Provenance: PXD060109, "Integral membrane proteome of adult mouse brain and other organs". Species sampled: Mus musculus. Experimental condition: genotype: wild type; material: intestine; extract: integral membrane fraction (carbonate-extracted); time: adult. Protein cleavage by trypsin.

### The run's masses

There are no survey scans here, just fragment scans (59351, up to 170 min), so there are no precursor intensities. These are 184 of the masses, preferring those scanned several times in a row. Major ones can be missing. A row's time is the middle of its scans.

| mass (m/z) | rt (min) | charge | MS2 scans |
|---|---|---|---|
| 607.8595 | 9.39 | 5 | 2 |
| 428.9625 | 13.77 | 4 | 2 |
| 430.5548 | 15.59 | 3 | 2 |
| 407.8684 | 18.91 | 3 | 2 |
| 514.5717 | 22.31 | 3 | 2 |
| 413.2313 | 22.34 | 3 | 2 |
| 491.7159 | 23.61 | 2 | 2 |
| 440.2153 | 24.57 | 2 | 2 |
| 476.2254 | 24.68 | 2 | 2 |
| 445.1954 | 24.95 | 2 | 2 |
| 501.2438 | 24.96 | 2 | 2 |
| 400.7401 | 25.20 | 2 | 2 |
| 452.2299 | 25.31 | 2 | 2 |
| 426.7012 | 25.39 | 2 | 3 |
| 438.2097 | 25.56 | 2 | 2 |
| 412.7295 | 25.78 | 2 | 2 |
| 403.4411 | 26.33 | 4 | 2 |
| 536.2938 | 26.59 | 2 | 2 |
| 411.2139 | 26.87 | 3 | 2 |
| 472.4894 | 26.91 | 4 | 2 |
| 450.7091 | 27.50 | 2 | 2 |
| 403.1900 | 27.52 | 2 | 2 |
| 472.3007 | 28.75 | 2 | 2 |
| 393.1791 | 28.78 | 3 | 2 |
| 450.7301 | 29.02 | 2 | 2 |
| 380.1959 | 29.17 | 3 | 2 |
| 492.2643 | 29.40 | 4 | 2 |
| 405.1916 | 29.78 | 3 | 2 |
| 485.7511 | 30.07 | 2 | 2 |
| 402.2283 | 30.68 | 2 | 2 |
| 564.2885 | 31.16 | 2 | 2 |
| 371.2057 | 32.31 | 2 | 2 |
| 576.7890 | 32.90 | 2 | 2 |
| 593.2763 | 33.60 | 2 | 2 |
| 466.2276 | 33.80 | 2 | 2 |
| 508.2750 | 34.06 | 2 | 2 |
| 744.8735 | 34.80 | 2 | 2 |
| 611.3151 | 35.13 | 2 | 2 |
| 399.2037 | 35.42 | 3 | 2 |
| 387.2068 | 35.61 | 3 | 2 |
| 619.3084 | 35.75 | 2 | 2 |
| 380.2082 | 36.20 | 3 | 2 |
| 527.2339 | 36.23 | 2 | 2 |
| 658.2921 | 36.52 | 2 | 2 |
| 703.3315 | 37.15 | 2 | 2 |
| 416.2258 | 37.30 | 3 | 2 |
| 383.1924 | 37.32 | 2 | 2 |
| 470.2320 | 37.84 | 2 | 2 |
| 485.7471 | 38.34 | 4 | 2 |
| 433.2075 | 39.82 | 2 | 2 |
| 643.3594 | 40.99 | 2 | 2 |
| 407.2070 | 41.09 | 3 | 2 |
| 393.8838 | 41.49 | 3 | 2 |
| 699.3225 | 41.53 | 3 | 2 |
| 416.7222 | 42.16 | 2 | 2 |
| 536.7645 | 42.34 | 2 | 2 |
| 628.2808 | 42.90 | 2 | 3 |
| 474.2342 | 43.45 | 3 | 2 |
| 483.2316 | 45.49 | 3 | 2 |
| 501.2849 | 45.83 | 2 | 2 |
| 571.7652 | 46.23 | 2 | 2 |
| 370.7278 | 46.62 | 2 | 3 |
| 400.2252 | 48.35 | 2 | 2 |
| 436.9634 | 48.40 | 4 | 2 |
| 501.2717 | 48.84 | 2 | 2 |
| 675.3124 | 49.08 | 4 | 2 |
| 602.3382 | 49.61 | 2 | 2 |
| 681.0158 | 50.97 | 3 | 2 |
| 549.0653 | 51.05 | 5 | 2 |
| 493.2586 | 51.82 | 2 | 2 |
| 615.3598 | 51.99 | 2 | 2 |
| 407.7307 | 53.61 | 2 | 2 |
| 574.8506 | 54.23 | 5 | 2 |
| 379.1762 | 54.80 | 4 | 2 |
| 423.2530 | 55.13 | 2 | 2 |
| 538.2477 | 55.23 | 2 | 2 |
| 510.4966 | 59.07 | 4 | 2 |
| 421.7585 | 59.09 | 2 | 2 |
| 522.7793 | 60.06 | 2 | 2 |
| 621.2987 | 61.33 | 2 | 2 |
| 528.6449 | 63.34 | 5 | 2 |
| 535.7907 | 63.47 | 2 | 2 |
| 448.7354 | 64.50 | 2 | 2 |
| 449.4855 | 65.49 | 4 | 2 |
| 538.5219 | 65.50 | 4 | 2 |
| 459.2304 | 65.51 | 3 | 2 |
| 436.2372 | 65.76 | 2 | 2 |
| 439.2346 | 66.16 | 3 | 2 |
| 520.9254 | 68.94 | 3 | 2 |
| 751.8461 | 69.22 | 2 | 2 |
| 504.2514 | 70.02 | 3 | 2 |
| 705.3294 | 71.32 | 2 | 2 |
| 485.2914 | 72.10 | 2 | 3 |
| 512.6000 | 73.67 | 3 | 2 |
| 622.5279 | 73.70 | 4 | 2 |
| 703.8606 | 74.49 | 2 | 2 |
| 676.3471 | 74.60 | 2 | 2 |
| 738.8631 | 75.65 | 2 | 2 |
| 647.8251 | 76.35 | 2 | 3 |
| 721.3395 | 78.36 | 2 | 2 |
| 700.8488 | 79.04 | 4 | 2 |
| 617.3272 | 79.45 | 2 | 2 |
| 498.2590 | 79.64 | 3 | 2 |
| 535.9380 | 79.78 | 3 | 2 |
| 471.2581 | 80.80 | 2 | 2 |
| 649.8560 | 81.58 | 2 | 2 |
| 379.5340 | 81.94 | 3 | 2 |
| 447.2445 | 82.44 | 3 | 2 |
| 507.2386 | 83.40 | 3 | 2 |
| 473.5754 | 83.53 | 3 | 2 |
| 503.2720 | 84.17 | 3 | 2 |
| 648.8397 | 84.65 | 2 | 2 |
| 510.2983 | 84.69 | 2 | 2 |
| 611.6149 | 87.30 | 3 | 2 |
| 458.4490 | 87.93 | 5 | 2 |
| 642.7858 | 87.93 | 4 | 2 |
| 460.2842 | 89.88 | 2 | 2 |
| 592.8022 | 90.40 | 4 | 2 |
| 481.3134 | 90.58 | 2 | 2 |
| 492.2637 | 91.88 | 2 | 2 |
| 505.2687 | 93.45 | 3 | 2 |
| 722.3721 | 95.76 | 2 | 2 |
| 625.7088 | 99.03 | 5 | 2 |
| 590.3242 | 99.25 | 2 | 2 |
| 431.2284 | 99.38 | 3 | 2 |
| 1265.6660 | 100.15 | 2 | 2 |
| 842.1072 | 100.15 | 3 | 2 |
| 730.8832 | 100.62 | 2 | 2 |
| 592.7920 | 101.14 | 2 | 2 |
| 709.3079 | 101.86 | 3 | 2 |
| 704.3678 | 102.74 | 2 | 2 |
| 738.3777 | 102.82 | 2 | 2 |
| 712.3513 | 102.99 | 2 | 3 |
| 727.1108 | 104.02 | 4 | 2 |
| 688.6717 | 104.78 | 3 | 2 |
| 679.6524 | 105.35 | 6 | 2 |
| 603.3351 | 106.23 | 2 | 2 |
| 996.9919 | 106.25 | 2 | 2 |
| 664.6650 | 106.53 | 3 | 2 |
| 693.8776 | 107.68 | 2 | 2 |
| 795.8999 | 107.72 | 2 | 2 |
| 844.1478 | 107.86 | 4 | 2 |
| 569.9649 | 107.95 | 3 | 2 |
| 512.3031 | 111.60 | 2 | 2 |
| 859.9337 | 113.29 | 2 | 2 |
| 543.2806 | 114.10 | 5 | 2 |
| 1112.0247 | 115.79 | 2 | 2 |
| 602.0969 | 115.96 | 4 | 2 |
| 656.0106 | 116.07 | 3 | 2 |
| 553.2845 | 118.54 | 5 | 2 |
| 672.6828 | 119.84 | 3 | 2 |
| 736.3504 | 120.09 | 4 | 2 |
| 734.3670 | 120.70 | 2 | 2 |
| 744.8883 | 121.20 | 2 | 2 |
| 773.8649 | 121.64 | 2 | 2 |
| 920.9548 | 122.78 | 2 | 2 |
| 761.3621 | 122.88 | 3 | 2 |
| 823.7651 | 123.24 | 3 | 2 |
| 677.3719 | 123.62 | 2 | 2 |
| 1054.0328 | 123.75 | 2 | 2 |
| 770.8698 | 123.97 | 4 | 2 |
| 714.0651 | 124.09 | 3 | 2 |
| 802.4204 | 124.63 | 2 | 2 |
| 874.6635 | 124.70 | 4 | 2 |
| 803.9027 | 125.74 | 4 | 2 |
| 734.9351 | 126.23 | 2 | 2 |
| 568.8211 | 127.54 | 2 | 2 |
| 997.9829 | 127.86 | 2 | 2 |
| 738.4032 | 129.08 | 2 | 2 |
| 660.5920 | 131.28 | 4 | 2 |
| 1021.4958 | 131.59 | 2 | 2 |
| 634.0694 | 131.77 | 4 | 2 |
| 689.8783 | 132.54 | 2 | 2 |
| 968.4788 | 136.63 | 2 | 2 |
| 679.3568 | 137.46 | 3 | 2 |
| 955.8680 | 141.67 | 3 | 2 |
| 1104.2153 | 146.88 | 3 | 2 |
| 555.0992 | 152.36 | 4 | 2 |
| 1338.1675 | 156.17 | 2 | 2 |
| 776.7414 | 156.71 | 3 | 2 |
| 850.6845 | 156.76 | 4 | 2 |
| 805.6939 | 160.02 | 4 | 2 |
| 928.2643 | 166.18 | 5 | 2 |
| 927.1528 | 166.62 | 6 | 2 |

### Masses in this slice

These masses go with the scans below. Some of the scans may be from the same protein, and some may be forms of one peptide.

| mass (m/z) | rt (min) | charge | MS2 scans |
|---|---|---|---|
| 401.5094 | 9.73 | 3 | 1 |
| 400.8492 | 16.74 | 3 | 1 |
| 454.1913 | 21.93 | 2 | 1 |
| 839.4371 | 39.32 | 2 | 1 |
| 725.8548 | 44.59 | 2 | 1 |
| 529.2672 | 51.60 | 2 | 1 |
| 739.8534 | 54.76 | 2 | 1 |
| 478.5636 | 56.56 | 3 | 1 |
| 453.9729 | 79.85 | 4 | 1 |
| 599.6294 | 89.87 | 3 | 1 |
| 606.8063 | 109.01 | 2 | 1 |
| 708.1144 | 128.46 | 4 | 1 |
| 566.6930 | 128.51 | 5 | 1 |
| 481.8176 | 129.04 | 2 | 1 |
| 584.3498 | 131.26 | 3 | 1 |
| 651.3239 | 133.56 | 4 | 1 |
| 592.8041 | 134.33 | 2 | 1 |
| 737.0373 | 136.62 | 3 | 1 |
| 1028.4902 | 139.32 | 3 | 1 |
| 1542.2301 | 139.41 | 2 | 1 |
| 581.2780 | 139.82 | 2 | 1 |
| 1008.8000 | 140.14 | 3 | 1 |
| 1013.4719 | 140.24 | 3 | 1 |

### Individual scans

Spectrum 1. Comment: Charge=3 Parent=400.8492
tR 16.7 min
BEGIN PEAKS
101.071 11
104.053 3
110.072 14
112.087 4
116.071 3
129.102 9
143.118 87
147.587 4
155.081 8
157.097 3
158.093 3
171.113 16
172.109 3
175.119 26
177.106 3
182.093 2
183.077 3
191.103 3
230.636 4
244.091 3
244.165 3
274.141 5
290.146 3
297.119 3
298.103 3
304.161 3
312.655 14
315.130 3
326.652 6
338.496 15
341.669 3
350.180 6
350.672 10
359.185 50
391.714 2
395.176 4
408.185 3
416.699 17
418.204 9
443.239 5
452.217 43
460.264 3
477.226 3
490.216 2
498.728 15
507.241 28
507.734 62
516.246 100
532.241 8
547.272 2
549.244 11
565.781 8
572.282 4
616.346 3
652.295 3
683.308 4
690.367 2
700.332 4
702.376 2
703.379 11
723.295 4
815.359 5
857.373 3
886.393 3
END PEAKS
Annotation: Q immonium = 101.071; M immonium = 104.053; H immonium = 110.072; R-NH3 immonium = 112.087; b2 2+ = 147.587; y1-NH3 = 158.093; y1 = 175.119; b3 2+ = 191.103; y2 = 290.146; b5 2+ = 326.652; parent-NH3 3+ = 395.176; y3 = 418.204; y8 2+ = 532.241; y4 = 549.244; b5 = 652.295; y5 = 723.295
Possible identities:
#1 HRSPC(+71.04)MQDR | tentative, 40%
#2 another sequence or form | tentative, 60%
From: unspecific monooxygenase (Cyp2c65, Q148B1) (or a close relative), if the peptide is right

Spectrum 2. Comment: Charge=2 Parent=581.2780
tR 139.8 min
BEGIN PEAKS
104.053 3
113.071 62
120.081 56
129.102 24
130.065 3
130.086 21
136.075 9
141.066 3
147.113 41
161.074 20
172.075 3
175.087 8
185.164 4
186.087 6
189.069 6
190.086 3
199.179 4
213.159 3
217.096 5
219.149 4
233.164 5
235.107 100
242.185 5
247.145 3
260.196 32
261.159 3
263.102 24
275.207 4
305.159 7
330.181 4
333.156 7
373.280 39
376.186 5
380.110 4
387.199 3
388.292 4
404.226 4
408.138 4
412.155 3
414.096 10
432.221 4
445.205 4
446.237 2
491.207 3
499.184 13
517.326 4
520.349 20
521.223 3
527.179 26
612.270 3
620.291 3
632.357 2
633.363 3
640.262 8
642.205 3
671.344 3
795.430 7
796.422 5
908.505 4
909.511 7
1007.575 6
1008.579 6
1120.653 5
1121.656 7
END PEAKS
Annotation: F immonium = 120.081; y1-H2O = 129.102; y1-NH3 = 130.086; y1 = 147.113; internal FI-CO = 233.164; a2 = 235.107; y2-H2O = 242.185; y2 = 260.196; internal FI = 261.159; b2 = 263.102; y3 = 373.280; b3 = 376.186; internal IDC(+47.98) = 380.110; internal C(+47.98)FL = 412.155; internal DC(+47.98)F = 414.096; y4 = 520.349; internal FIDC(+47.98) = 527.179; b5 = 642.205; y5 = 671.344
Possible identities:
#1 DFIDC(+47.98)FLIK | fairly confident, 90%
From: unspecific monooxygenase (Cyp2c65, Q148B1)

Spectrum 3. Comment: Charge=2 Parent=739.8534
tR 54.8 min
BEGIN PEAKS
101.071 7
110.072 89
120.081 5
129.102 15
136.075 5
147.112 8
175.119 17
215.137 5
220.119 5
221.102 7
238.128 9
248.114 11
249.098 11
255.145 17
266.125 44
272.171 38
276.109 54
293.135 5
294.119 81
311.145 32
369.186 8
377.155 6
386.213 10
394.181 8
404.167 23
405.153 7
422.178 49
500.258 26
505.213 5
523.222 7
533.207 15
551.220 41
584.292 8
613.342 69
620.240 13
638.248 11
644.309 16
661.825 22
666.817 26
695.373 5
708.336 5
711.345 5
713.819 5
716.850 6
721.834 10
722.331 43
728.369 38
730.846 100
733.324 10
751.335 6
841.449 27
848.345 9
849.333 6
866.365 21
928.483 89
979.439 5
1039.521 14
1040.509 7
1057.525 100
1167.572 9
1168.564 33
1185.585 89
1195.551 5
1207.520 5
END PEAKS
Annotation: Q immonium = 101.071; H immonium = 110.072; y1 = 175.119; y2-NH3 = 255.145; a2 = 266.125; y2 = 272.171; b2-H2O = 276.109; b2 = 294.119; y3-NH3 = 369.186; y3 = 386.213; a3 = 394.181; b3-H2O = 404.167; b3-NH3 = 405.153; b3 = 422.178; y4 = 500.258; a4 = 523.222; b4-H2O = 533.207; b4 = 551.220; y10-H2O 2+ = 584.292; y5 = 613.342; b5-H2O = 620.240; b5 = 638.248; y11 2+ = 661.825; y6-NH3 = 711.345; y6 = 728.369; parent-H2O 2+ = 730.846; b6-H2O = 733.324; b6 = 751.335; y7 = 841.449; b7-H2O = 848.345; b7-NH3 = 849.333; b7 = 866.365; y8 = 928.483; b8 = 979.439; y9-H2O = 1039.521; y9-NH3 = 1040.509; y9 = 1057.525; y10-H2O = 1167.572; y10-NH3 = 1168.564; y10 = 1185.585; b10 = 1207.520
Possible identities:
#1 (+27.99)-QHQESLDINNPR | fairly confident, 90%
From: unspecific monooxygenase (Cyp2c65, Q148B1)

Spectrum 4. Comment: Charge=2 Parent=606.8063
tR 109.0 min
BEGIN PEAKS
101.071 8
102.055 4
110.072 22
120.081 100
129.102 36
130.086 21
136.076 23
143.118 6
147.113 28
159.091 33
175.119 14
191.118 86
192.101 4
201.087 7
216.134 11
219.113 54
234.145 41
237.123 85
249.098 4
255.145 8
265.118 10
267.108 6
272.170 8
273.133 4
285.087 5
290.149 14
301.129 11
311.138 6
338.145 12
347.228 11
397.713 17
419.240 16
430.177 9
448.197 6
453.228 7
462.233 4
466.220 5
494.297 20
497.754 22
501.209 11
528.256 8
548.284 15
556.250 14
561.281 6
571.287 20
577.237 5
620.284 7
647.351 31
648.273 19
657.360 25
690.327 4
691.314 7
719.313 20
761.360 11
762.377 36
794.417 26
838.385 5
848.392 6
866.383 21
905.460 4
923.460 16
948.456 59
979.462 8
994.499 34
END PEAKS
Annotation: E immonium = 102.055; H immonium = 110.072; F immonium = 120.081; y1-H2O = 129.102; y1-NH3 = 130.086; Y immonium = 136.076; y1 = 147.113; a2 = 191.118; internal AE = 201.087; y2-H2O = 216.134; b2 = 219.113; y2 = 234.145; internal EH-H2O = 249.098; internal EH = 267.108; internal HY-CO = 273.133; b3 = 290.149; internal HY = 301.129; internal YF = 311.138; internal AEH = 338.145; y3 = 347.228; y6 2+ = 397.713; internal HYF = 448.197; y7-H2O 2+ = 453.228; y7 2+ = 462.233; y4 = 494.297; y8 2+ = 497.754; internal AEHY = 501.209; a5 = 528.256; b5 = 556.250; internal HYFL = 561.281; y9 2+ = 571.287; internal EHYF = 577.237; y5 = 657.360; b6 = 719.313; y6 = 794.417; a7 = 838.385; b7 = 866.383; y7 = 923.460; b8 = 979.462; y8 = 994.499
Possible identities:
#1 AFAEHYFLSK | confident, 99%
From: unspecific monooxygenase (Cyp2c65, Q148B1)

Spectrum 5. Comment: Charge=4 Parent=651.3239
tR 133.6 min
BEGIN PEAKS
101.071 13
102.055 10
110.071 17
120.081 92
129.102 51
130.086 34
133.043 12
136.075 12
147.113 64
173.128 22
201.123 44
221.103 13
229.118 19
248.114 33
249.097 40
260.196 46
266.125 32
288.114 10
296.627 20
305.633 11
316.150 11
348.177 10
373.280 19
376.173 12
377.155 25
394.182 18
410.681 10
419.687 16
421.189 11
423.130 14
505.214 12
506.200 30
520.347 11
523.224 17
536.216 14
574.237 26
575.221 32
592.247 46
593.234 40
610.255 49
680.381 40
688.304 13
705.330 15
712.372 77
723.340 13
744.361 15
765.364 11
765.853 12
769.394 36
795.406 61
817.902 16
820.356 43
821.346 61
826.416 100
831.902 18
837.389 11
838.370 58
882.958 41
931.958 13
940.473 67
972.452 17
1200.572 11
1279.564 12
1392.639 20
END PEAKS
Compared with scan 2, this peptide measures about 1440.73 Da heavier. The peaks in common include that scan's y1, y2, y3 and y4.
Annotation: a1 = 101.071; E immonium = 102.055; H immonium = 110.071; F immonium = 120.081; y1-H2O = 129.102; y1-NH3 = 130.086; C(cam) immonium = 133.043; y1 = 147.113; internal SL-CO = 173.128; internal SL = 201.123; internal LD = 229.118; b2-H2O = 248.114; b2-NH3 = 249.097; y2 = 260.196; b2 = 266.125; b5-H2O 2+ = 296.627; b5 2+ = 305.633; internal SLD = 316.150; y3 = 373.280; b3-H2O = 376.173; b3-NH3 = 377.155; b3 = 394.182; b7-H2O 2+ = 410.681; b7 2+ = 419.687; internal C(+57.02)FL = 421.189; internal DC(+57.02)F = 423.130; b4-H2O = 505.214; b4-NH3 = 506.200; y4 = 520.347; b4 = 523.224; internal FIDC(+57.02) = 536.216; b5-H2O = 592.247; b5-NH3 = 593.234; b5 = 610.255; y5 = 680.381; b6-H2O = 705.330; y11 2+ = 712.372; b6 = 723.340; internal PRDFID = 744.361; b13-H2O 2+ = 765.364; b13-NH3 2+ = 765.853; y12 2+ = 769.394; y6 = 795.406; y13-NH3 2+ = 817.902; b7-H2O = 820.356; b7-NH3 = 821.346; y13 2+ = 826.416; b7 = 838.370; y14 2+ = 882.958; y15-NH3 2+ = 931.958; y15 2+ = 940.473
Possible identities:
#1 QHQESLDINNPRDFIDC(+57.02)FLIK | confident, 99%
From: unspecific monooxygenase (Cyp2c65, Q148B1)

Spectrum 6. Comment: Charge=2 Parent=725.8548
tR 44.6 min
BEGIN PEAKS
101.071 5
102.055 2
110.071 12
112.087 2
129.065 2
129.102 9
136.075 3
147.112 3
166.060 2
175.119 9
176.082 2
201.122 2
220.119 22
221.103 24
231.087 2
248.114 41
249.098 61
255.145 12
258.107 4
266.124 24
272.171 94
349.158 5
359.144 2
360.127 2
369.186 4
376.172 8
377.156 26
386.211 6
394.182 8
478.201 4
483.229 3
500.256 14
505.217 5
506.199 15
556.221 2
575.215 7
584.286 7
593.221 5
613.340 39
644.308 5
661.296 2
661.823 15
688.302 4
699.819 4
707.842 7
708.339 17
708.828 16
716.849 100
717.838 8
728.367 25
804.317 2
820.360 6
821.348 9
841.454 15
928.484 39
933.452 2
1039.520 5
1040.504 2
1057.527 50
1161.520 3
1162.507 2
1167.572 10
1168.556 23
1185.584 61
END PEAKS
Compared with scan 3, this peptide measures about 28.00 Da lighter. Shared peaks include scan 3's y4, y5, y6, y7, y8, y9, y10 and y11 2+. Shifted by that mass: scan 3's b2 to 266.124, b3 to 394.182.
Annotation: a1 = 101.071; E immonium = 102.055; H immonium = 110.071; R-NH3 immonium = 112.087; y1 = 175.119; internal SL = 201.122; b2-H2O = 248.114; b2-NH3 = 249.098; y2-NH3 = 255.145; internal QE = 258.107; b2 = 266.124; y2 = 272.171; y3-NH3 = 369.186; b3-H2O = 376.172; b3-NH3 = 377.156; y3 = 386.211; b3 = 394.182; y4-NH3 = 483.229; y4 = 500.256; b4-H2O = 505.217; b4-NH3 = 506.199; y10-H2O 2+ = 584.286; y5 = 613.340; y11 2+ = 661.823; parent-H2O 2+ = 716.849; y6 = 728.367; b7-H2O = 820.360; b7-NH3 = 821.348; y7 = 841.454; y8 = 928.484; y9-H2O = 1039.520; y9-NH3 = 1040.504; y9 = 1057.527; b10-H2O = 1161.520; b10-NH3 = 1162.507; y10-H2O = 1167.572; y10-NH3 = 1168.556; y10 = 1185.584
Possible identities:
#1 QHQESLDINNPR | confident, 99%
From: unspecific monooxygenase (Cyp2c65, Q148B1)

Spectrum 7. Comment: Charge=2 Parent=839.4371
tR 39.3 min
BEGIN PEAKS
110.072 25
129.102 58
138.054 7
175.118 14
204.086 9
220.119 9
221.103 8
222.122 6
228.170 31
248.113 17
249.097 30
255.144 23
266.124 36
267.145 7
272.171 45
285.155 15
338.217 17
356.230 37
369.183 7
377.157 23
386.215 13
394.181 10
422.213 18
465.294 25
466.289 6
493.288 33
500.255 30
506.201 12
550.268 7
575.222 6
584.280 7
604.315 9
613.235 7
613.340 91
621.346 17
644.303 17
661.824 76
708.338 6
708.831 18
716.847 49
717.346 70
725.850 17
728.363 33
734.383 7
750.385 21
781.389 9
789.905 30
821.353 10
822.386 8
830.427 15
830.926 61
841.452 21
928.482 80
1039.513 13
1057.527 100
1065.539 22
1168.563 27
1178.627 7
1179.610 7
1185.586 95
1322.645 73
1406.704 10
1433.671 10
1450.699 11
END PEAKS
Compared with scan 6, this peptide measures about 227.16 Da heavier. Shared peaks include scan 6's y4, y5, y6, y7, y8, y9, y10 and y11 2+. Moved by the same mass: scan 6's b2 to 493.288 (b4 here), b3 to 621.346 (b5 here).
Annotation: H immonium = 110.072; y1 = 175.118; b2 = 228.170; y2-NH3 = 255.144; internal QH = 266.124; y2 = 272.171; b3-H2O = 338.217; b3 = 356.230; y3-NH3 = 369.183; y3 = 386.215; internal QHQ = 394.181; a4 = 465.294; b4 = 493.288; y4 = 500.255; b5-NH3 = 604.315; y5 = 613.340; b5 = 621.346; y11 2+ = 661.824; y12-H2O 2+ = 716.847; y12-NH3 2+ = 717.346; y12 2+ = 725.850; y6 = 728.363; b6 = 750.385; y13-NH3 2+ = 781.389; y13 2+ = 789.905; parent-H2O 2+ = 830.427; parent-NH3 2+ = 830.926; y7 = 841.452; y8 = 928.482; y9-H2O = 1039.513; y9 = 1057.527; b9 = 1065.539; y10-NH3 = 1168.563; b10 = 1178.627; y10 = 1185.586; y11 = 1322.645; b12 = 1406.704; y12-NH3 = 1433.671; y12 = 1450.699
Possible identities:
#1 VKQHQESLDINNPR | confident, 99%
From: unspecific monooxygenase (Cyp2c65, Q148B1)

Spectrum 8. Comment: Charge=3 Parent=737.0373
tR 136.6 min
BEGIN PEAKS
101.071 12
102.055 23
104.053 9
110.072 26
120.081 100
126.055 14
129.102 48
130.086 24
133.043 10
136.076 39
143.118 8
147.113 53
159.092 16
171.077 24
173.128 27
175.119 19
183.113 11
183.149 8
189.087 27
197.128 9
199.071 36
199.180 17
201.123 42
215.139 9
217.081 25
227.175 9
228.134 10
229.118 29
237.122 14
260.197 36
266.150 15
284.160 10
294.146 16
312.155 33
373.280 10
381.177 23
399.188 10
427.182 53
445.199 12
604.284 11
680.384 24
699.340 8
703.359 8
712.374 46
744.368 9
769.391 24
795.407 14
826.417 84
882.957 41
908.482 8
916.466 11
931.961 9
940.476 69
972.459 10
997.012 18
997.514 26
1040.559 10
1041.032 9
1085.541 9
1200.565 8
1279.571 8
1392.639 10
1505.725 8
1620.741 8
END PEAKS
Relative to scan 5, this peptide measures about 393.18 Da lighter. Shared peaks include that scan's y3, y5, y6, y11 2+, y12 2+, y13 2+, y14 2+ and y15 2+. Shifted by that mass: scan 5's b5 to 217.081 (b2 here), b7 to 445.199 (b4 here).
Annotation: a1 = 102.055; F immonium = 120.081; y1-H2O = 129.102; y1-NH3 = 130.086; C(cam) immonium = 133.043; y1 = 147.113; internal SL-CO = 173.128; internal SL-H2O = 183.113; a2 = 189.087; b2-H2O = 199.071; internal LI-CO = 199.180; internal SL = 201.123; b2 = 217.081; internal LI = 227.175; internal IN = 228.134; internal LD = 229.118; y2 = 260.197; b3-H2O = 312.155; y3 = 373.280; b4-H2O = 427.182; b4 = 445.199; y5 = 680.384; b12-NH3 2+ = 699.340; y11-H2O 2+ = 703.359; y11 2+ = 712.374; internal PRDFID = 744.368; y12 2+ = 769.391; y6 = 795.407; y13 2+ = 826.417; y14 2+ = 882.957; y7 = 908.482; y15-NH3 2+ = 931.961; y15 2+ = 940.476; y16 2+ = 997.012; y16 2+ iso1 = 997.514
Possible identities:
#1 ESLDINNPRDFIDC(+57.02)FLIK | confident, 99%
From: unspecific monooxygenase (Cyp2c65, Q148B1)

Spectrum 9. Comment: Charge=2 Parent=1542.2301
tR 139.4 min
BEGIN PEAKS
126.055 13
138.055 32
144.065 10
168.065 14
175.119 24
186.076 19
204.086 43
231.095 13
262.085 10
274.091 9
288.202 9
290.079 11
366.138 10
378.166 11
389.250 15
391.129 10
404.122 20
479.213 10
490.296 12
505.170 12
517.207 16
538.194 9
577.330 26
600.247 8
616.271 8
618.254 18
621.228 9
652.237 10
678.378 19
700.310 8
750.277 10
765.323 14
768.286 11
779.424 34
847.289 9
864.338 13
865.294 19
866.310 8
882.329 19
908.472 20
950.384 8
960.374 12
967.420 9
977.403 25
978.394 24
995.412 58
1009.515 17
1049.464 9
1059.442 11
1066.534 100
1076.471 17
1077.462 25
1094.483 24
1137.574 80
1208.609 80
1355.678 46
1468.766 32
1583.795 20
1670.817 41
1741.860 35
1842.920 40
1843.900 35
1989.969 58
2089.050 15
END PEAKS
Annotation: y1 = 175.119; b2 = 231.095; internal TC(+57.02) = 262.085; y2 = 288.202; internal C(+57.02)E = 290.079; b3 = 378.166; y3 = 389.250; internal TC(+57.02)E = 391.129; internal C(+57.02)EN = 404.122; b4 = 479.213; y4 = 490.296; internal TC(+57.02)EN = 505.170; internal C(+57.02)ENL = 517.207; internal EFTC(+57.02) = 538.194; y5 = 577.330; b5-H2O = 621.228; y6 = 678.378; b6-H2O = 750.277; b6 = 768.286; y7 = 779.424; b7 = 882.329; y8 = 908.472; a8 = 967.420; b8-H2O = 977.403; b8-NH3 = 978.394; b8 = 995.412; y9 = 1009.515; y10 = 1066.534; b9-H2O = 1076.471; b9-NH3 = 1077.462; b9 = 1094.483; y11 = 1137.574; y12 = 1208.609; y13 = 1355.678; y14 = 1468.766; y15 = 1583.795; y16 = 1670.817; y17 = 1741.860; y18 = 1842.920; y19 = 1989.969; y20 = 2089.050
Possible identities:
#1 TEFTC(+57.02)ENLVFTASDLFAAGTETTSTTLR | confident, 99%
From: unspecific monooxygenase (Cyp2c65, Q148B1)

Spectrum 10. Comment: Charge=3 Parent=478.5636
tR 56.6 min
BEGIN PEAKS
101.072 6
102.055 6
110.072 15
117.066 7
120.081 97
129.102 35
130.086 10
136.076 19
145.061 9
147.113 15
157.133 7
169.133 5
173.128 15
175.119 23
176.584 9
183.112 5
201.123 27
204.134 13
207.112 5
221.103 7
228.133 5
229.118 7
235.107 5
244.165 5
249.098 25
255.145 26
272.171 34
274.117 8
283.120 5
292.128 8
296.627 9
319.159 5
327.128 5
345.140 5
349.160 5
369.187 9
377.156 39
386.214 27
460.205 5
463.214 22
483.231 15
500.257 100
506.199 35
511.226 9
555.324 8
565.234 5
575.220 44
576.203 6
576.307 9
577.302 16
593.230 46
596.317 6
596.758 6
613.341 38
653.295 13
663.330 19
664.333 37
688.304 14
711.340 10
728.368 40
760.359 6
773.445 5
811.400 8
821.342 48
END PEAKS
Against scan 6, the neutral mass is about 17.03 Da lighter. Shared peaks include scan 6's y1, y2, y3, y4, y5 and y6. Moved by the same mass: scan 6's b2 to 249.098, b3 to 377.156.
Annotation: Q immonium = 101.072; E immonium = 102.055; H immonium = 110.072; internal SL-CO = 173.128; y1 = 175.119; internal SL-H2O = 183.112; internal SL = 201.123; a2 = 221.103; internal IN = 228.133; internal LD = 229.118; b2 = 249.098; y2-NH3 = 255.145; y2 = 272.171; internal QES-H2O = 327.128; internal QES = 345.140; a3 = 349.160; y3-NH3 = 369.187; b3 = 377.156; y3 = 386.214; y4-NH3 = 483.231; y4 = 500.257; b4 = 506.199; a5 = 565.234; b5-H2O = 575.220; b5-NH3 = 576.203; b5 = 593.230; y5-NH3 = 596.317; y5 = 613.341; b6-H2O = 688.304; y6-NH3 = 711.340; y6 = 728.368; b7 = 821.342
Possible identities:
#1 (-17.03)-QHQESLDINNPR | confident, 99%
From: unspecific monooxygenase (Cyp2c65, Q148B1)
Looks chimeric with: SGFSLGSDGK, 2+, precursor 477.73. Ions: b2 = 145.061; y1 = 147.113; y2 = 204.134; b3 = 292.128; y3 = 319.159; y5 = 463.214; y7 = 663.330

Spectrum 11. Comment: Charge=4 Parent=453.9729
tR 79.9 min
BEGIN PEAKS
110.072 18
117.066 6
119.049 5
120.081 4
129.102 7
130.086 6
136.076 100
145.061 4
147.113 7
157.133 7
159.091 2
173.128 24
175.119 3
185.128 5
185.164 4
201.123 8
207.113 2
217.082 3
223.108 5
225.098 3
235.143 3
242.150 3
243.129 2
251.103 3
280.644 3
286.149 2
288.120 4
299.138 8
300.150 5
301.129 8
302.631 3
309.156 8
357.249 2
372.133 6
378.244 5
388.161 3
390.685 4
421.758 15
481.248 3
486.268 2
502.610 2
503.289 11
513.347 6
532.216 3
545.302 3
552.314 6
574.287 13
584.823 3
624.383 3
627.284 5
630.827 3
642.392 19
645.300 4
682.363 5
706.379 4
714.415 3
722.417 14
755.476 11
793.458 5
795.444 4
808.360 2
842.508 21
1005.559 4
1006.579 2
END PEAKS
Annotation: H immonium = 110.072; Y immonium = 136.076; y1 = 175.119; b2 = 225.098; y2-NH3 = 286.149; internal TDA = 288.120; b3 = 372.133; y12 3+ = 481.248; y4 = 545.302; y5 = 682.363; y6 = 795.444
Possible identities:
#1 HSM(+15.99)PYTDAVLHEIQR | fairly confident, 90%
From: unspecific monooxygenase (Cyp2c65, Q148B1)
Looks chimeric with: GSYHSLYYSIERPLK, 4+, precursor 453.99. Ions: b2 = 145.061; y1 = 147.113; y3 = 357.249; y4 = 513.347; b5 = 532.216; y5 = 642.392; b6 = 645.300; y6 = 755.476; b7 = 808.360; y7 = 842.508

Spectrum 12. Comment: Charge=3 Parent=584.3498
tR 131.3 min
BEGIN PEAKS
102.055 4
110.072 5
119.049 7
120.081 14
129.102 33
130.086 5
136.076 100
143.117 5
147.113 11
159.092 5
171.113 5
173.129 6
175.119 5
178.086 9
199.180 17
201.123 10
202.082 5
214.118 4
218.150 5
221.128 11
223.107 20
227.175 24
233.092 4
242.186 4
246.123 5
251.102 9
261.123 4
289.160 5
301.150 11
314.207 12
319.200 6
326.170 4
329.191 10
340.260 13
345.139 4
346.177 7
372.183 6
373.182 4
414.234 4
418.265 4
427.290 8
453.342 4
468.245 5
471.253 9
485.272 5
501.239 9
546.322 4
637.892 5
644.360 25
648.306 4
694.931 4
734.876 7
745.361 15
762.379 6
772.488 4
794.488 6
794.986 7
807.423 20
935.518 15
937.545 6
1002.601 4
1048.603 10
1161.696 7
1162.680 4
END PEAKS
Annotation: E immonium = 102.055; y1-H2O = 129.102; y1-NH3 = 130.086; Y immonium = 136.076; y1 = 147.113; internal LL-CO = 199.180; y2-NH3 = 201.123; y2 = 218.150; a2 = 223.107; internal LL = 227.175; b2-H2O = 233.092; internal LK = 242.186; b2 = 251.102; internal YP = 261.123; internal SLL = 314.207; y3 = 319.200; internal PEV = 326.170; internal LLL = 340.260; b3-H2O = 346.177; y4 = 418.265; internal SLLL = 427.290; internal LLLL = 453.342; y11 2+ = 637.892; y6 = 644.360; y14 2+ = 794.488; y14 2+ iso1 = 794.986; y7 = 807.423; y8 = 935.518; y9 = 1048.603; y10 = 1161.696
Possible identities:
#1 YSLLLLLKYPEVTAK | confident, 99%
From: unspecific monooxygenase (Cyp2c65, Q148B1)

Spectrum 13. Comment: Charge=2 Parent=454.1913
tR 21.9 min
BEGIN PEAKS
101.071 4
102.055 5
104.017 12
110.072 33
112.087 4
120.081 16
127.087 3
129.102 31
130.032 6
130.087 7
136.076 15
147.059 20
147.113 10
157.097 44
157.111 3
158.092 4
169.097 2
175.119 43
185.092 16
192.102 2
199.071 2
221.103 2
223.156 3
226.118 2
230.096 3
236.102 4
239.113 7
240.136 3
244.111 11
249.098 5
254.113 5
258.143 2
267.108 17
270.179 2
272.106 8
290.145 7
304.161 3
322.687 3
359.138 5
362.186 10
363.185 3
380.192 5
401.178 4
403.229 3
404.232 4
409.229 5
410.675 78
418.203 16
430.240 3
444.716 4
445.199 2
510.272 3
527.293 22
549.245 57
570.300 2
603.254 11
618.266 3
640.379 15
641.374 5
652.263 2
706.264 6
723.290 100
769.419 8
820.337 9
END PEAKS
Annotation: Q immonium = 101.071; R-NH3 immonium = 112.087; a2 = 157.097; y1-NH3 = 158.092; y1 = 175.119; b2 = 185.092; internal PC(+71.04)-CO = 244.111; internal PC(+71.04) = 272.106; y2 = 290.145; b3 = 359.138; y3-NH3 = 401.178; y6 2+ = 410.675; y3 = 418.203; y4 = 549.245; y5-NH3 = 706.264; y5 = 723.290; y6 = 820.337
Possible identities:
#1 SPC(+71.04)MQDR | fairly confident, 90%
From: unspecific monooxygenase (Cyp2c65, Q148B1) (or a close relative)

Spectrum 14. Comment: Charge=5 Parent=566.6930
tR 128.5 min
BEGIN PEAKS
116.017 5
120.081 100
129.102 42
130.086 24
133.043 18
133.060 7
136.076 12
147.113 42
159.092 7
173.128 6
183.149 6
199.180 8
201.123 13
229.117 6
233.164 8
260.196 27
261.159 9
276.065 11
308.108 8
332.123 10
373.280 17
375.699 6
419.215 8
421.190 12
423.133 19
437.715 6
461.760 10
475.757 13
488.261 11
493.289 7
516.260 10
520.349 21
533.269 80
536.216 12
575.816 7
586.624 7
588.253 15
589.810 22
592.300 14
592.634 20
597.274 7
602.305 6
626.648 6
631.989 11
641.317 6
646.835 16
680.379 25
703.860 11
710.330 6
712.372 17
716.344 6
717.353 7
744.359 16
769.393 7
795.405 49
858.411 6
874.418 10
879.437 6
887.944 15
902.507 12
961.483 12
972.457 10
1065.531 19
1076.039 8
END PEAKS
Relative to scan 5, this peptide measures about 227.16 Da heavier. The peaks in common include scan 5's y1, y2, y3, y4, y5, y6, y11 2+ and y12 2+. Moved by the same mass, divided by the ion's charge: that scan's b2 to 493.289 (b4 here), b5 2+ to 419.215 (b7 2+ here), b7 to 1065.531 (b9 here), b7 2+ to 533.269 (b9 2+ here).
Annotation: F immonium = 120.081; y1-H2O = 129.102; y1-NH3 = 130.086; C(cam) immonium = 133.043; y1 = 147.113; internal SL-CO = 173.128; internal SL = 201.123; internal LD = 229.117; internal FI-CO = 233.164; y2 = 260.196; internal FI = 261.159; internal DC(+57.02) = 276.065; internal C(+57.02)F = 308.108; y3 = 373.280; b6 2+ = 375.699; b7 2+ = 419.215; internal C(+57.02)FL = 421.190; internal DC(+57.02)F = 423.133; b8 2+ = 475.757; b4 = 493.289; internal PRDF = 516.260; y4 = 520.349; b9 2+ = 533.269; internal FIDC(+57.02) = 536.216; b10 2+ = 589.810; b15 3+ = 592.300; b15 3+ iso1 = 592.634; b16 3+ = 641.317; b11 2+ = 646.835; y5 = 680.379; b12 2+ = 703.860; y11 2+ = 712.372; b18 3+ = 717.353; y12 2+ = 769.393; y6 = 795.405; b15-NH3 2+ = 879.437; b15 2+ = 887.944; b16 2+ = 961.483; b9 = 1065.531
Possible identities:
#1 VKQHQESLDINNPRDFIDC(+57.02)FLIK | confident, 99%
From: unspecific monooxygenase (Cyp2c65, Q148B1)

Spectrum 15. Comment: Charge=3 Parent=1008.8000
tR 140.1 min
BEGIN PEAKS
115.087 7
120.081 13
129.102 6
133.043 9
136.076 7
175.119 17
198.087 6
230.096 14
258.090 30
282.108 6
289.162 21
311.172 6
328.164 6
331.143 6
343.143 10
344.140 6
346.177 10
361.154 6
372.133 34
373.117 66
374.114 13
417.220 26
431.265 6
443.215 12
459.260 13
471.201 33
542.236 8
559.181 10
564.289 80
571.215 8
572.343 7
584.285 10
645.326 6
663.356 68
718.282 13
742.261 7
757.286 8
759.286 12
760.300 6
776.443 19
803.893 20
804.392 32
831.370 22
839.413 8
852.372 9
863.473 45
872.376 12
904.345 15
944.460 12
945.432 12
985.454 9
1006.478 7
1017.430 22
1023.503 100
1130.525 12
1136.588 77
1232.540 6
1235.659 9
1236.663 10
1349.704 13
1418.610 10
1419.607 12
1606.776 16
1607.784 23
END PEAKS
Annotation: F immonium = 120.081; C(cam) immonium = 133.043; y1 = 175.119; internal PC(+57.02)-CO = 230.096; internal PC(+57.02) = 258.090; y2 = 289.162; internal PTF-H2O = 328.164; internal LGC(+57.02) = 331.143; internal IC(+57.02)S-H2O = 343.143; internal PTF = 346.177; internal IC(+57.02)S = 361.154; internal PC(+57.02)N = 372.133; internal PC(+57.02)D = 373.117; y3 = 417.220; internal FILG = 431.265; internal PTFI = 459.260; internal PC(+57.02)NV = 471.201; b5 = 559.181; y4 = 564.289; internal PC(+57.02)DPT = 571.215; internal PTFIL = 572.343; internal PC(+57.02)NVI = 584.285; y5 = 663.356; internal PC(+57.02)DPTF = 718.282; b7 = 757.286; y6 = 776.443; y13 2+ = 803.893; y13 2+ iso1 = 804.392; y14 2+ = 839.413; y7 = 863.473; b8 = 904.345; y8-NH3 = 1006.478; b9 = 1017.430; y8 = 1023.503; b10 = 1130.525; y9 = 1136.588; y10 = 1235.659; y10 iso1 = 1236.663; y11 = 1349.704; b13 = 1418.610; b13 iso1 = 1419.607; y13 = 1606.776; y13 iso1 = 1607.784
Possible identities:
#1 GEPC(+57.02)DPTFILGC(+57.02)APC(+57.02)NVIC(+57.02)SIVFQNR | confident, 99%
From: unspecific monooxygenase (Cyp2c65, Q148B1)

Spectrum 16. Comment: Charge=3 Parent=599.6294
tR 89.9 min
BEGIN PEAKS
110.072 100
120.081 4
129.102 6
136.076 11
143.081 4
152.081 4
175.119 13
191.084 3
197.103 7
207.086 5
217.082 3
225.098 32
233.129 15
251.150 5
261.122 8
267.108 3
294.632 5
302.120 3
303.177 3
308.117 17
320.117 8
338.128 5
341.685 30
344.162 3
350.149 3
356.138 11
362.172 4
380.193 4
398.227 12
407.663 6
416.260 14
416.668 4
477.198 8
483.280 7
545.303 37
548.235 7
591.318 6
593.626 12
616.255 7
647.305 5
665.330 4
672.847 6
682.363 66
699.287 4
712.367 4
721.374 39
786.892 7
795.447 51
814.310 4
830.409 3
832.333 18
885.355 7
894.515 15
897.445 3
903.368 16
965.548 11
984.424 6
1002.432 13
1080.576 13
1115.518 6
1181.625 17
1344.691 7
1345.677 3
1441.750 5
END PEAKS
Relative to scan 11, the neutral mass is about 16.00 Da lighter. Shared peaks include scan 11's b2, y1, y4, y5 and y6. Shifted by that mass: scan 11's b3 to 356.138.
Annotation: H immonium = 110.072; Y immonium = 136.076; y1 = 175.119; a2 = 197.103; b2-H2O = 207.086; internal TD = 217.082; b2 = 225.098; internal PY-CO = 233.129; internal LH = 251.150; internal PY = 261.122; internal HE = 267.108; y2 = 303.177; b3-H2O = 338.128; y5 2+ = 341.685; internal PYT-H2O = 344.162; b6-H2O 2+ = 350.149; b3 = 356.138; internal PYT = 362.172; internal LHE = 380.193; y6 2+ = 398.227; b7-H2O 2+ = 407.663; y3 = 416.260; b7 2+ = 416.668; internal PYTD = 477.198; y8 2+ = 483.280; y4 = 545.303; internal PYTDA = 548.235; y10 2+ = 591.318; parent-H2O 3+ = 593.626; b5 = 616.255; internal PYTDAV = 647.305; y5-NH3 = 665.330; y11 2+ = 672.847; y5 = 682.363; b6-H2O = 699.287; y12-H2O 2+ = 712.367; y12 2+ = 721.374; y13 2+ = 786.892; y6 = 795.447; b7-H2O = 814.310; y14 2+ = 830.409; b7 = 832.333; b8-H2O = 885.355; y7 = 894.515; b8 = 903.368; y8 = 965.548; b9-H2O = 984.424; b9 = 1002.432; y9 = 1080.576; b10 = 1115.518; y10 = 1181.625; y11 = 1344.691; y12 = 1441.750
Possible identities:
#1 HSMPYTDAVLHEIQR | confident, 99%
From: unspecific monooxygenase (Cyp2c65, Q148B1)

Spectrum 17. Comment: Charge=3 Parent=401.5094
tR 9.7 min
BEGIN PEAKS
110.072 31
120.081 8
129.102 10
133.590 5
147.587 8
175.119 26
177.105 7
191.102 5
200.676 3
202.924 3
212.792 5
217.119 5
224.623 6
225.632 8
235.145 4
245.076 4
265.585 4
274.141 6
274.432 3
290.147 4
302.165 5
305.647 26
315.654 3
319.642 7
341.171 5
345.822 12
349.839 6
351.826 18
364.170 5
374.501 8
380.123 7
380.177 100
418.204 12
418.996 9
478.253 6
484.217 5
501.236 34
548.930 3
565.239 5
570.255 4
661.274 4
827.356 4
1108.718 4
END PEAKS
Against scan 13, this peptide measures about 295.14 Da heavier. Shared peaks include that scan's y1, y2 and y3.
Annotation: H immonium = 110.072; b2 2+ = 147.587; y1 = 175.119; b3 2+ = 191.102; y2 = 290.147; b5 2+ = 319.642; b3-NH3 = 364.170; parent-CH4SO 3+ = 380.177; y3 = 418.204; b4 = 478.253; y4 = 565.239; y5-CH4SO = 661.274
Possible identities:
#1 HRSPC(+57.02)M(+15.99)QDR | confident, 99%
From: unspecific monooxygenase (Cyp2c65, Q148B1) (or a close relative)

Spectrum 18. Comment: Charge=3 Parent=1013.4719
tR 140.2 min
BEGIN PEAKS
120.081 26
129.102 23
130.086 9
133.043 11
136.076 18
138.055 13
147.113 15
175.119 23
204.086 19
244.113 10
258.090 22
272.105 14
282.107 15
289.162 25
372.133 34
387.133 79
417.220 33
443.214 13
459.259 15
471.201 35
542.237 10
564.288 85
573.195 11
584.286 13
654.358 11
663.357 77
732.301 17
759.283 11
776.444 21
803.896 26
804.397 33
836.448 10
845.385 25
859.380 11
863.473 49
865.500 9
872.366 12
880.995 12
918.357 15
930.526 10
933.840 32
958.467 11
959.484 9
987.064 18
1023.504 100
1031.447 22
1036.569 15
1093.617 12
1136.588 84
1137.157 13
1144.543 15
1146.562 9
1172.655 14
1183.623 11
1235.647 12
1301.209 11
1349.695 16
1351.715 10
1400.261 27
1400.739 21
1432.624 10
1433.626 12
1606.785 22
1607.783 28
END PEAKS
Annotation: none
Possible identities: not identified

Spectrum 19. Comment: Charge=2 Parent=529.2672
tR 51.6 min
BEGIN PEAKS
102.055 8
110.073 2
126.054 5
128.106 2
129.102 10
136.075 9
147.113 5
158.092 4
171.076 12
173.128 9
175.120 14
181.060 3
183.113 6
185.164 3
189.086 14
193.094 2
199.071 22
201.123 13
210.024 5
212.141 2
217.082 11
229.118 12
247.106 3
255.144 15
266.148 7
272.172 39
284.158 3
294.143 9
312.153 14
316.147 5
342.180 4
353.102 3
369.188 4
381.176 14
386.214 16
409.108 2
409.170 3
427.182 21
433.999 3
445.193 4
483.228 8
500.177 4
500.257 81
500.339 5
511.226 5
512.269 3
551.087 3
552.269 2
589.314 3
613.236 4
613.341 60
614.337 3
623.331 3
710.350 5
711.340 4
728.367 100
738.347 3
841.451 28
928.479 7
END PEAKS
Compared with scan 6, the neutral mass is about 393.18 Da lighter. Recurring here: that scan's y1, y2, y3, y4, y5, y6, y7 and y8.
Annotation: a1 = 102.055; y1-NH3 = 158.092; internal SL-CO = 173.128; y1 = 175.120; internal SL-H2O = 183.113; a2 = 189.086; b2-H2O = 199.071; internal SL = 201.123; b2 = 217.082; internal LD = 229.118; y2-NH3 = 255.144; y2 = 272.172; b3-H2O = 312.153; internal INN = 342.180; y3-NH3 = 369.188; y3 = 386.214; b4-H2O = 427.182; b4 = 445.193; y4-NH3 = 483.228; y4 = 500.257; y5 = 613.341; y6-NH3 = 711.340; y6 = 728.367; y7 = 841.451; y8 = 928.479
Possible identities:
#1 ESLDINNPR | confident, 99%
From: unspecific monooxygenase (Cyp2c65, Q148B1)

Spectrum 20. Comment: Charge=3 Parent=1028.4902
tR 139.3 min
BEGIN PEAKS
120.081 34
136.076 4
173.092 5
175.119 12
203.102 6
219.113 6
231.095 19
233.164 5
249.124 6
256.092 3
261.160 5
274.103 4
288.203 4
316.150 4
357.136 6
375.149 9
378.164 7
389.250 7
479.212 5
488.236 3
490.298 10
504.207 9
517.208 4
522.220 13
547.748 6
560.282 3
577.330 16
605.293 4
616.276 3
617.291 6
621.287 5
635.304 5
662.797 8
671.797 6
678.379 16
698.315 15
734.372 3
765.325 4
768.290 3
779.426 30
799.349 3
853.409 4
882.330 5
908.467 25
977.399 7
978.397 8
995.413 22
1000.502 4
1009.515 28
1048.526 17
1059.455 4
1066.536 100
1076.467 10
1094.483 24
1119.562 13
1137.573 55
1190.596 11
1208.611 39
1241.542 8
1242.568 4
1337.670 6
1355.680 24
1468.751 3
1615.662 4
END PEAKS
Same neutral mass as scan 9, in a different charge state and at about the same time. The peaks in common include that scan's y7, y8, y9, y10, y11, y12, y13 and y14.
Annotation: F immonium = 120.081; internal TA = 173.092; y1 = 175.119; a2 = 203.102; internal FA = 219.113; b2 = 231.095; internal LF-CO = 233.164; internal FT = 249.124; internal ASD-H2O = 256.092; internal LF = 261.160; internal ASD = 274.103; y2 = 288.203; internal SDL = 316.150; internal TASD = 375.149; b3 = 378.164; y3 = 389.250; b4 = 479.212; y4 = 490.298; internal C(+57.02)ENL = 517.208; y11-H2O 2+ = 560.282; y5 = 577.330; y6 = 678.379; b6 = 768.290; y7 = 779.426; b7 = 882.330; y8 = 908.467; b8-H2O = 977.399; b8-H2O iso1 = 978.397; b8 = 995.413; y9 = 1009.515; y10-H2O = 1048.526; y10 = 1066.536; b9-H2O = 1076.467; b9 = 1094.483; y11-H2O = 1119.562; y11 = 1137.573; y12-H2O = 1190.596; y12 = 1208.611; b10 = 1241.542; y13-H2O = 1337.670; y13 = 1355.680; y14 = 1468.751
Possible identities:
#1 TEFTC(+57.02)ENLVFTASDLFAAGTETTSTTLR | confident, 99%
From: unspecific monooxygenase (Cyp2c65, Q148B1)

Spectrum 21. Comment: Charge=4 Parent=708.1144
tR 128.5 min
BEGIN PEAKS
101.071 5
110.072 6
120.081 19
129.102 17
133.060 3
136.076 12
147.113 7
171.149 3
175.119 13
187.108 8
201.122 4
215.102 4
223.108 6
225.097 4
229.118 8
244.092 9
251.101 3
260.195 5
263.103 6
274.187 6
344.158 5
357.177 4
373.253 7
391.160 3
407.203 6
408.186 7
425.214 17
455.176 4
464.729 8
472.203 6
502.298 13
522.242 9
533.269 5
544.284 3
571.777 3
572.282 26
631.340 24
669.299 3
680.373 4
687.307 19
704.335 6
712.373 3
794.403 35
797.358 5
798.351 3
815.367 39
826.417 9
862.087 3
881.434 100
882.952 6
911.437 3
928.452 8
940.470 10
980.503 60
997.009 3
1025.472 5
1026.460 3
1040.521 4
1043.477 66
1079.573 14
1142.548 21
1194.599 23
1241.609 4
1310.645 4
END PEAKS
Same neutral mass as scan 14, at another charge and at about the same time. The peaks in common include that scan's b9 2+, y1, y2, y5 and y11 2+.
Annotation: Q immonium = 101.071; H immonium = 110.072; F immonium = 120.081; y1-H2O = 129.102; y1 = 147.113; y2 = 260.195; b9 2+ = 533.269; y5 = 680.373; y11 2+ = 712.373; y13 2+ = 826.417; y14 2+ = 882.952; y15 2+ = 940.470; y16 2+ = 997.009; y17 2+ = 1040.521
Possible identities:
#1 VKQHQESLDINNPRDFIDC(+57.02)FLIK | fairly confident, 90%
From: unspecific monooxygenase (Cyp2c65, Q148B1)
Looks chimeric with: HSSIFDQLDVVSYEEVVR, 3+, precursor 708.02. Ions: y1 = 175.119; b2 = 225.097; y2 = 274.187; y3 = 373.253; b4 = 425.214; y4 = 502.298; b5 = 572.282; y5 = 631.340; b6 = 687.307; y6 = 794.403; b7 = 815.367; y7 = 881.434; b8 = 928.452; y8 = 980.503; b9 = 1043.477; y9 = 1079.573; b10 = 1142.548; y10 = 1194.599; b11 = 1241.609

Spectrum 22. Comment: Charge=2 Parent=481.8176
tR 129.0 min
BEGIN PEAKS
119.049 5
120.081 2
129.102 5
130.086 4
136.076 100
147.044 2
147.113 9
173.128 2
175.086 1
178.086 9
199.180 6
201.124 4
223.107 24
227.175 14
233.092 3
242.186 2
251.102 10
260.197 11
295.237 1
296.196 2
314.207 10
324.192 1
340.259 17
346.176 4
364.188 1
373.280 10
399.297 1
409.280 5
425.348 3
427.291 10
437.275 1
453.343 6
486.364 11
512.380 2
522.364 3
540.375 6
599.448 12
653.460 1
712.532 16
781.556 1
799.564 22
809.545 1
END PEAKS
Against scan 12, this peptide measures about 788.41 Da lighter. Shared peaks include scan 12's b2 and y1. Shifted by that mass: that scan's y9 to 260.197 (y2 here), y10 to 373.280 (y3 here).
Annotation: y1-H2O = 129.102; y1-NH3 = 130.086; Y immonium = 136.076; y1 = 147.113; internal SL-CO = 173.128; internal LL-CO = 199.180; internal SL = 201.124; a2 = 223.107; internal LL = 227.175; b2-H2O = 233.092; y2-H2O = 242.186; b2 = 251.102; y2 = 260.197; internal SLL-H2O = 296.196; internal SLL = 314.207; internal LLL = 340.259; b3-H2O = 346.176; b3 = 364.188; y3 = 373.280; internal SLLL = 427.291; internal LLLL = 453.343; y4 = 486.364; y5 = 599.448; y6 = 712.532; y7-H2O = 781.556; y7 = 799.564
Possible identities:
#1 YSLLLLLK | confident, 99%
From: unspecific monooxygenase (Cyp2c65, Q148B1)

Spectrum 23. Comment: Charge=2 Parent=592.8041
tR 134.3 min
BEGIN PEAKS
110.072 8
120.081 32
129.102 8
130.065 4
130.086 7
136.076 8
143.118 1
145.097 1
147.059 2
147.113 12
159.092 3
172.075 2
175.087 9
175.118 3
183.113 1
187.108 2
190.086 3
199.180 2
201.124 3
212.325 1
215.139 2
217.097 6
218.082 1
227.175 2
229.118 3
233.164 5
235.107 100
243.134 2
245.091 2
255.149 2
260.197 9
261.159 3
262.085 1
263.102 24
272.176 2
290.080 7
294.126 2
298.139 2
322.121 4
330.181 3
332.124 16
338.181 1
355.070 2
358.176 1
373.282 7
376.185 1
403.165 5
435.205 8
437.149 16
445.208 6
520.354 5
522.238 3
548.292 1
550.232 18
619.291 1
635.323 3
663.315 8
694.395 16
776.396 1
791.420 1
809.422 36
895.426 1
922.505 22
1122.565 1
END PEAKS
Relative to scan 2, this peptide measures about 23.05 Da heavier. Recurring here: scan 2's b2, b3, y1, y2, y3 and y4. Moved by the same mass: scan 2's y5 to 694.395.
Annotation: F immonium = 120.081; y1-H2O = 129.102; y1-NH3 = 130.086; y1 = 147.113; internal LI-CO = 199.180; internal ID-CO = 201.124; internal LI = 227.175; internal ID = 229.118; internal FI-CO = 233.164; a2 = 235.107; b2-H2O = 245.091; y2 = 260.197; internal FI = 261.159; internal DC(+71.04)-CO = 262.085; b2 = 263.102; internal DC(+71.04) = 290.080; internal C(+71.04)F-CO = 294.126; internal C(+71.04)F = 322.121; b3-H2O = 358.176; y3 = 373.282; b3 = 376.185; internal IDC(+71.04) = 403.165; internal C(+71.04)FL = 435.205; internal DC(+71.04)F = 437.149; y4 = 520.354; internal C(+71.04)FLI = 548.292; internal FIDC(+71.04) = 550.232; y5 = 694.395; y6 = 809.422; y7 = 922.505
Possible identities:
#1 DFIDC(+71.04)FLIK | fairly confident, 90%
From: unspecific monooxygenase (Cyp2c65, Q148B1)

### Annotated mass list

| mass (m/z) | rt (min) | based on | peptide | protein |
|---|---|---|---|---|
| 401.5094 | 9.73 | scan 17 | HRSPC(+57.02)M(+15.99)QDR | Cyp2c65 (or a close relative) |
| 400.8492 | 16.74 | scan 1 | HRSPC(+71.04)MQDR (only a guess) | Cyp2c65 (or a close relative), if the peptide is right |
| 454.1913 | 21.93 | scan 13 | SPC(+71.04)MQDR | Cyp2c65 (or a close relative) |
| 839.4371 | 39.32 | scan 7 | VKQHQESLDINNPR | Cyp2c65 |
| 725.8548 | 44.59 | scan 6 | QHQESLDINNPR | Cyp2c65 |
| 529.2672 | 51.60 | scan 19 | ESLDINNPR | Cyp2c65 |
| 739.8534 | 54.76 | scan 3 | (+27.99)-QHQESLDINNPR | Cyp2c65 |
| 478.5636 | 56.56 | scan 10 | (-17.03)-QHQESLDINNPR | Cyp2c65 |
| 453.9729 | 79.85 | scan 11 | HSM(+15.99)PYTDAVLHEIQR | Cyp2c65 |
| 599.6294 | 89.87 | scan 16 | HSMPYTDAVLHEIQR | Cyp2c65 |
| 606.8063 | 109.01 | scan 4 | AFAEHYFLSK | Cyp2c65 |
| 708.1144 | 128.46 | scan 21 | VKQHQESLDINNPRDFIDC(+57.02)FLIK | Cyp2c65 |
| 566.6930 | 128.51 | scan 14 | VKQHQESLDINNPRDFIDC(+57.02)FLIK | Cyp2c65 |
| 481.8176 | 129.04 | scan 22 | YSLLLLLK | Cyp2c65 |
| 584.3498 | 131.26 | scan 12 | YSLLLLLKYPEVTAK | Cyp2c65 |
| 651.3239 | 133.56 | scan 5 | QHQESLDINNPRDFIDC(+57.02)FLIK | Cyp2c65 |
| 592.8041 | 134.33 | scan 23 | DFIDC(+71.04)FLIK | Cyp2c65 |
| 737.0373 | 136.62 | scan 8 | ESLDINNPRDFIDC(+57.02)FLIK | Cyp2c65 |
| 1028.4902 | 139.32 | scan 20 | TEFTC(+57.02)ENLVFTASDLFAAGTETTSTTLR | Cyp2c65 |
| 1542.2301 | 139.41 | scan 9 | TEFTC(+57.02)ENLVFTASDLFAAGTETTSTTLR | Cyp2c65 |
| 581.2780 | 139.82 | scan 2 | DFIDC(+47.98)FLIK | Cyp2c65 |
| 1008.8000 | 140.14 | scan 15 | GEPC(+57.02)DPTFILGC(+57.02)APC(+57.02)NVIC(+57.02)SIVFQNR | Cyp2c65 |
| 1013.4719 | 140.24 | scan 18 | unassigned | - |

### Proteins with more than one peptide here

- Scans 2, 3, 4, 5, 6, 7, 8, 9, 10, 11, 12, 13, 14, 15, 16, 17, 19, 20, 21, 22 and 23: 15 peptides of unspecific monooxygenase (Cyp2c65, Q148B1). These scans cover residues 161-186, 238-270, 280-322 and 334-357 of its 490 residues. 2 of the peptides could also come from a close relative. Scan 1 may belong here too.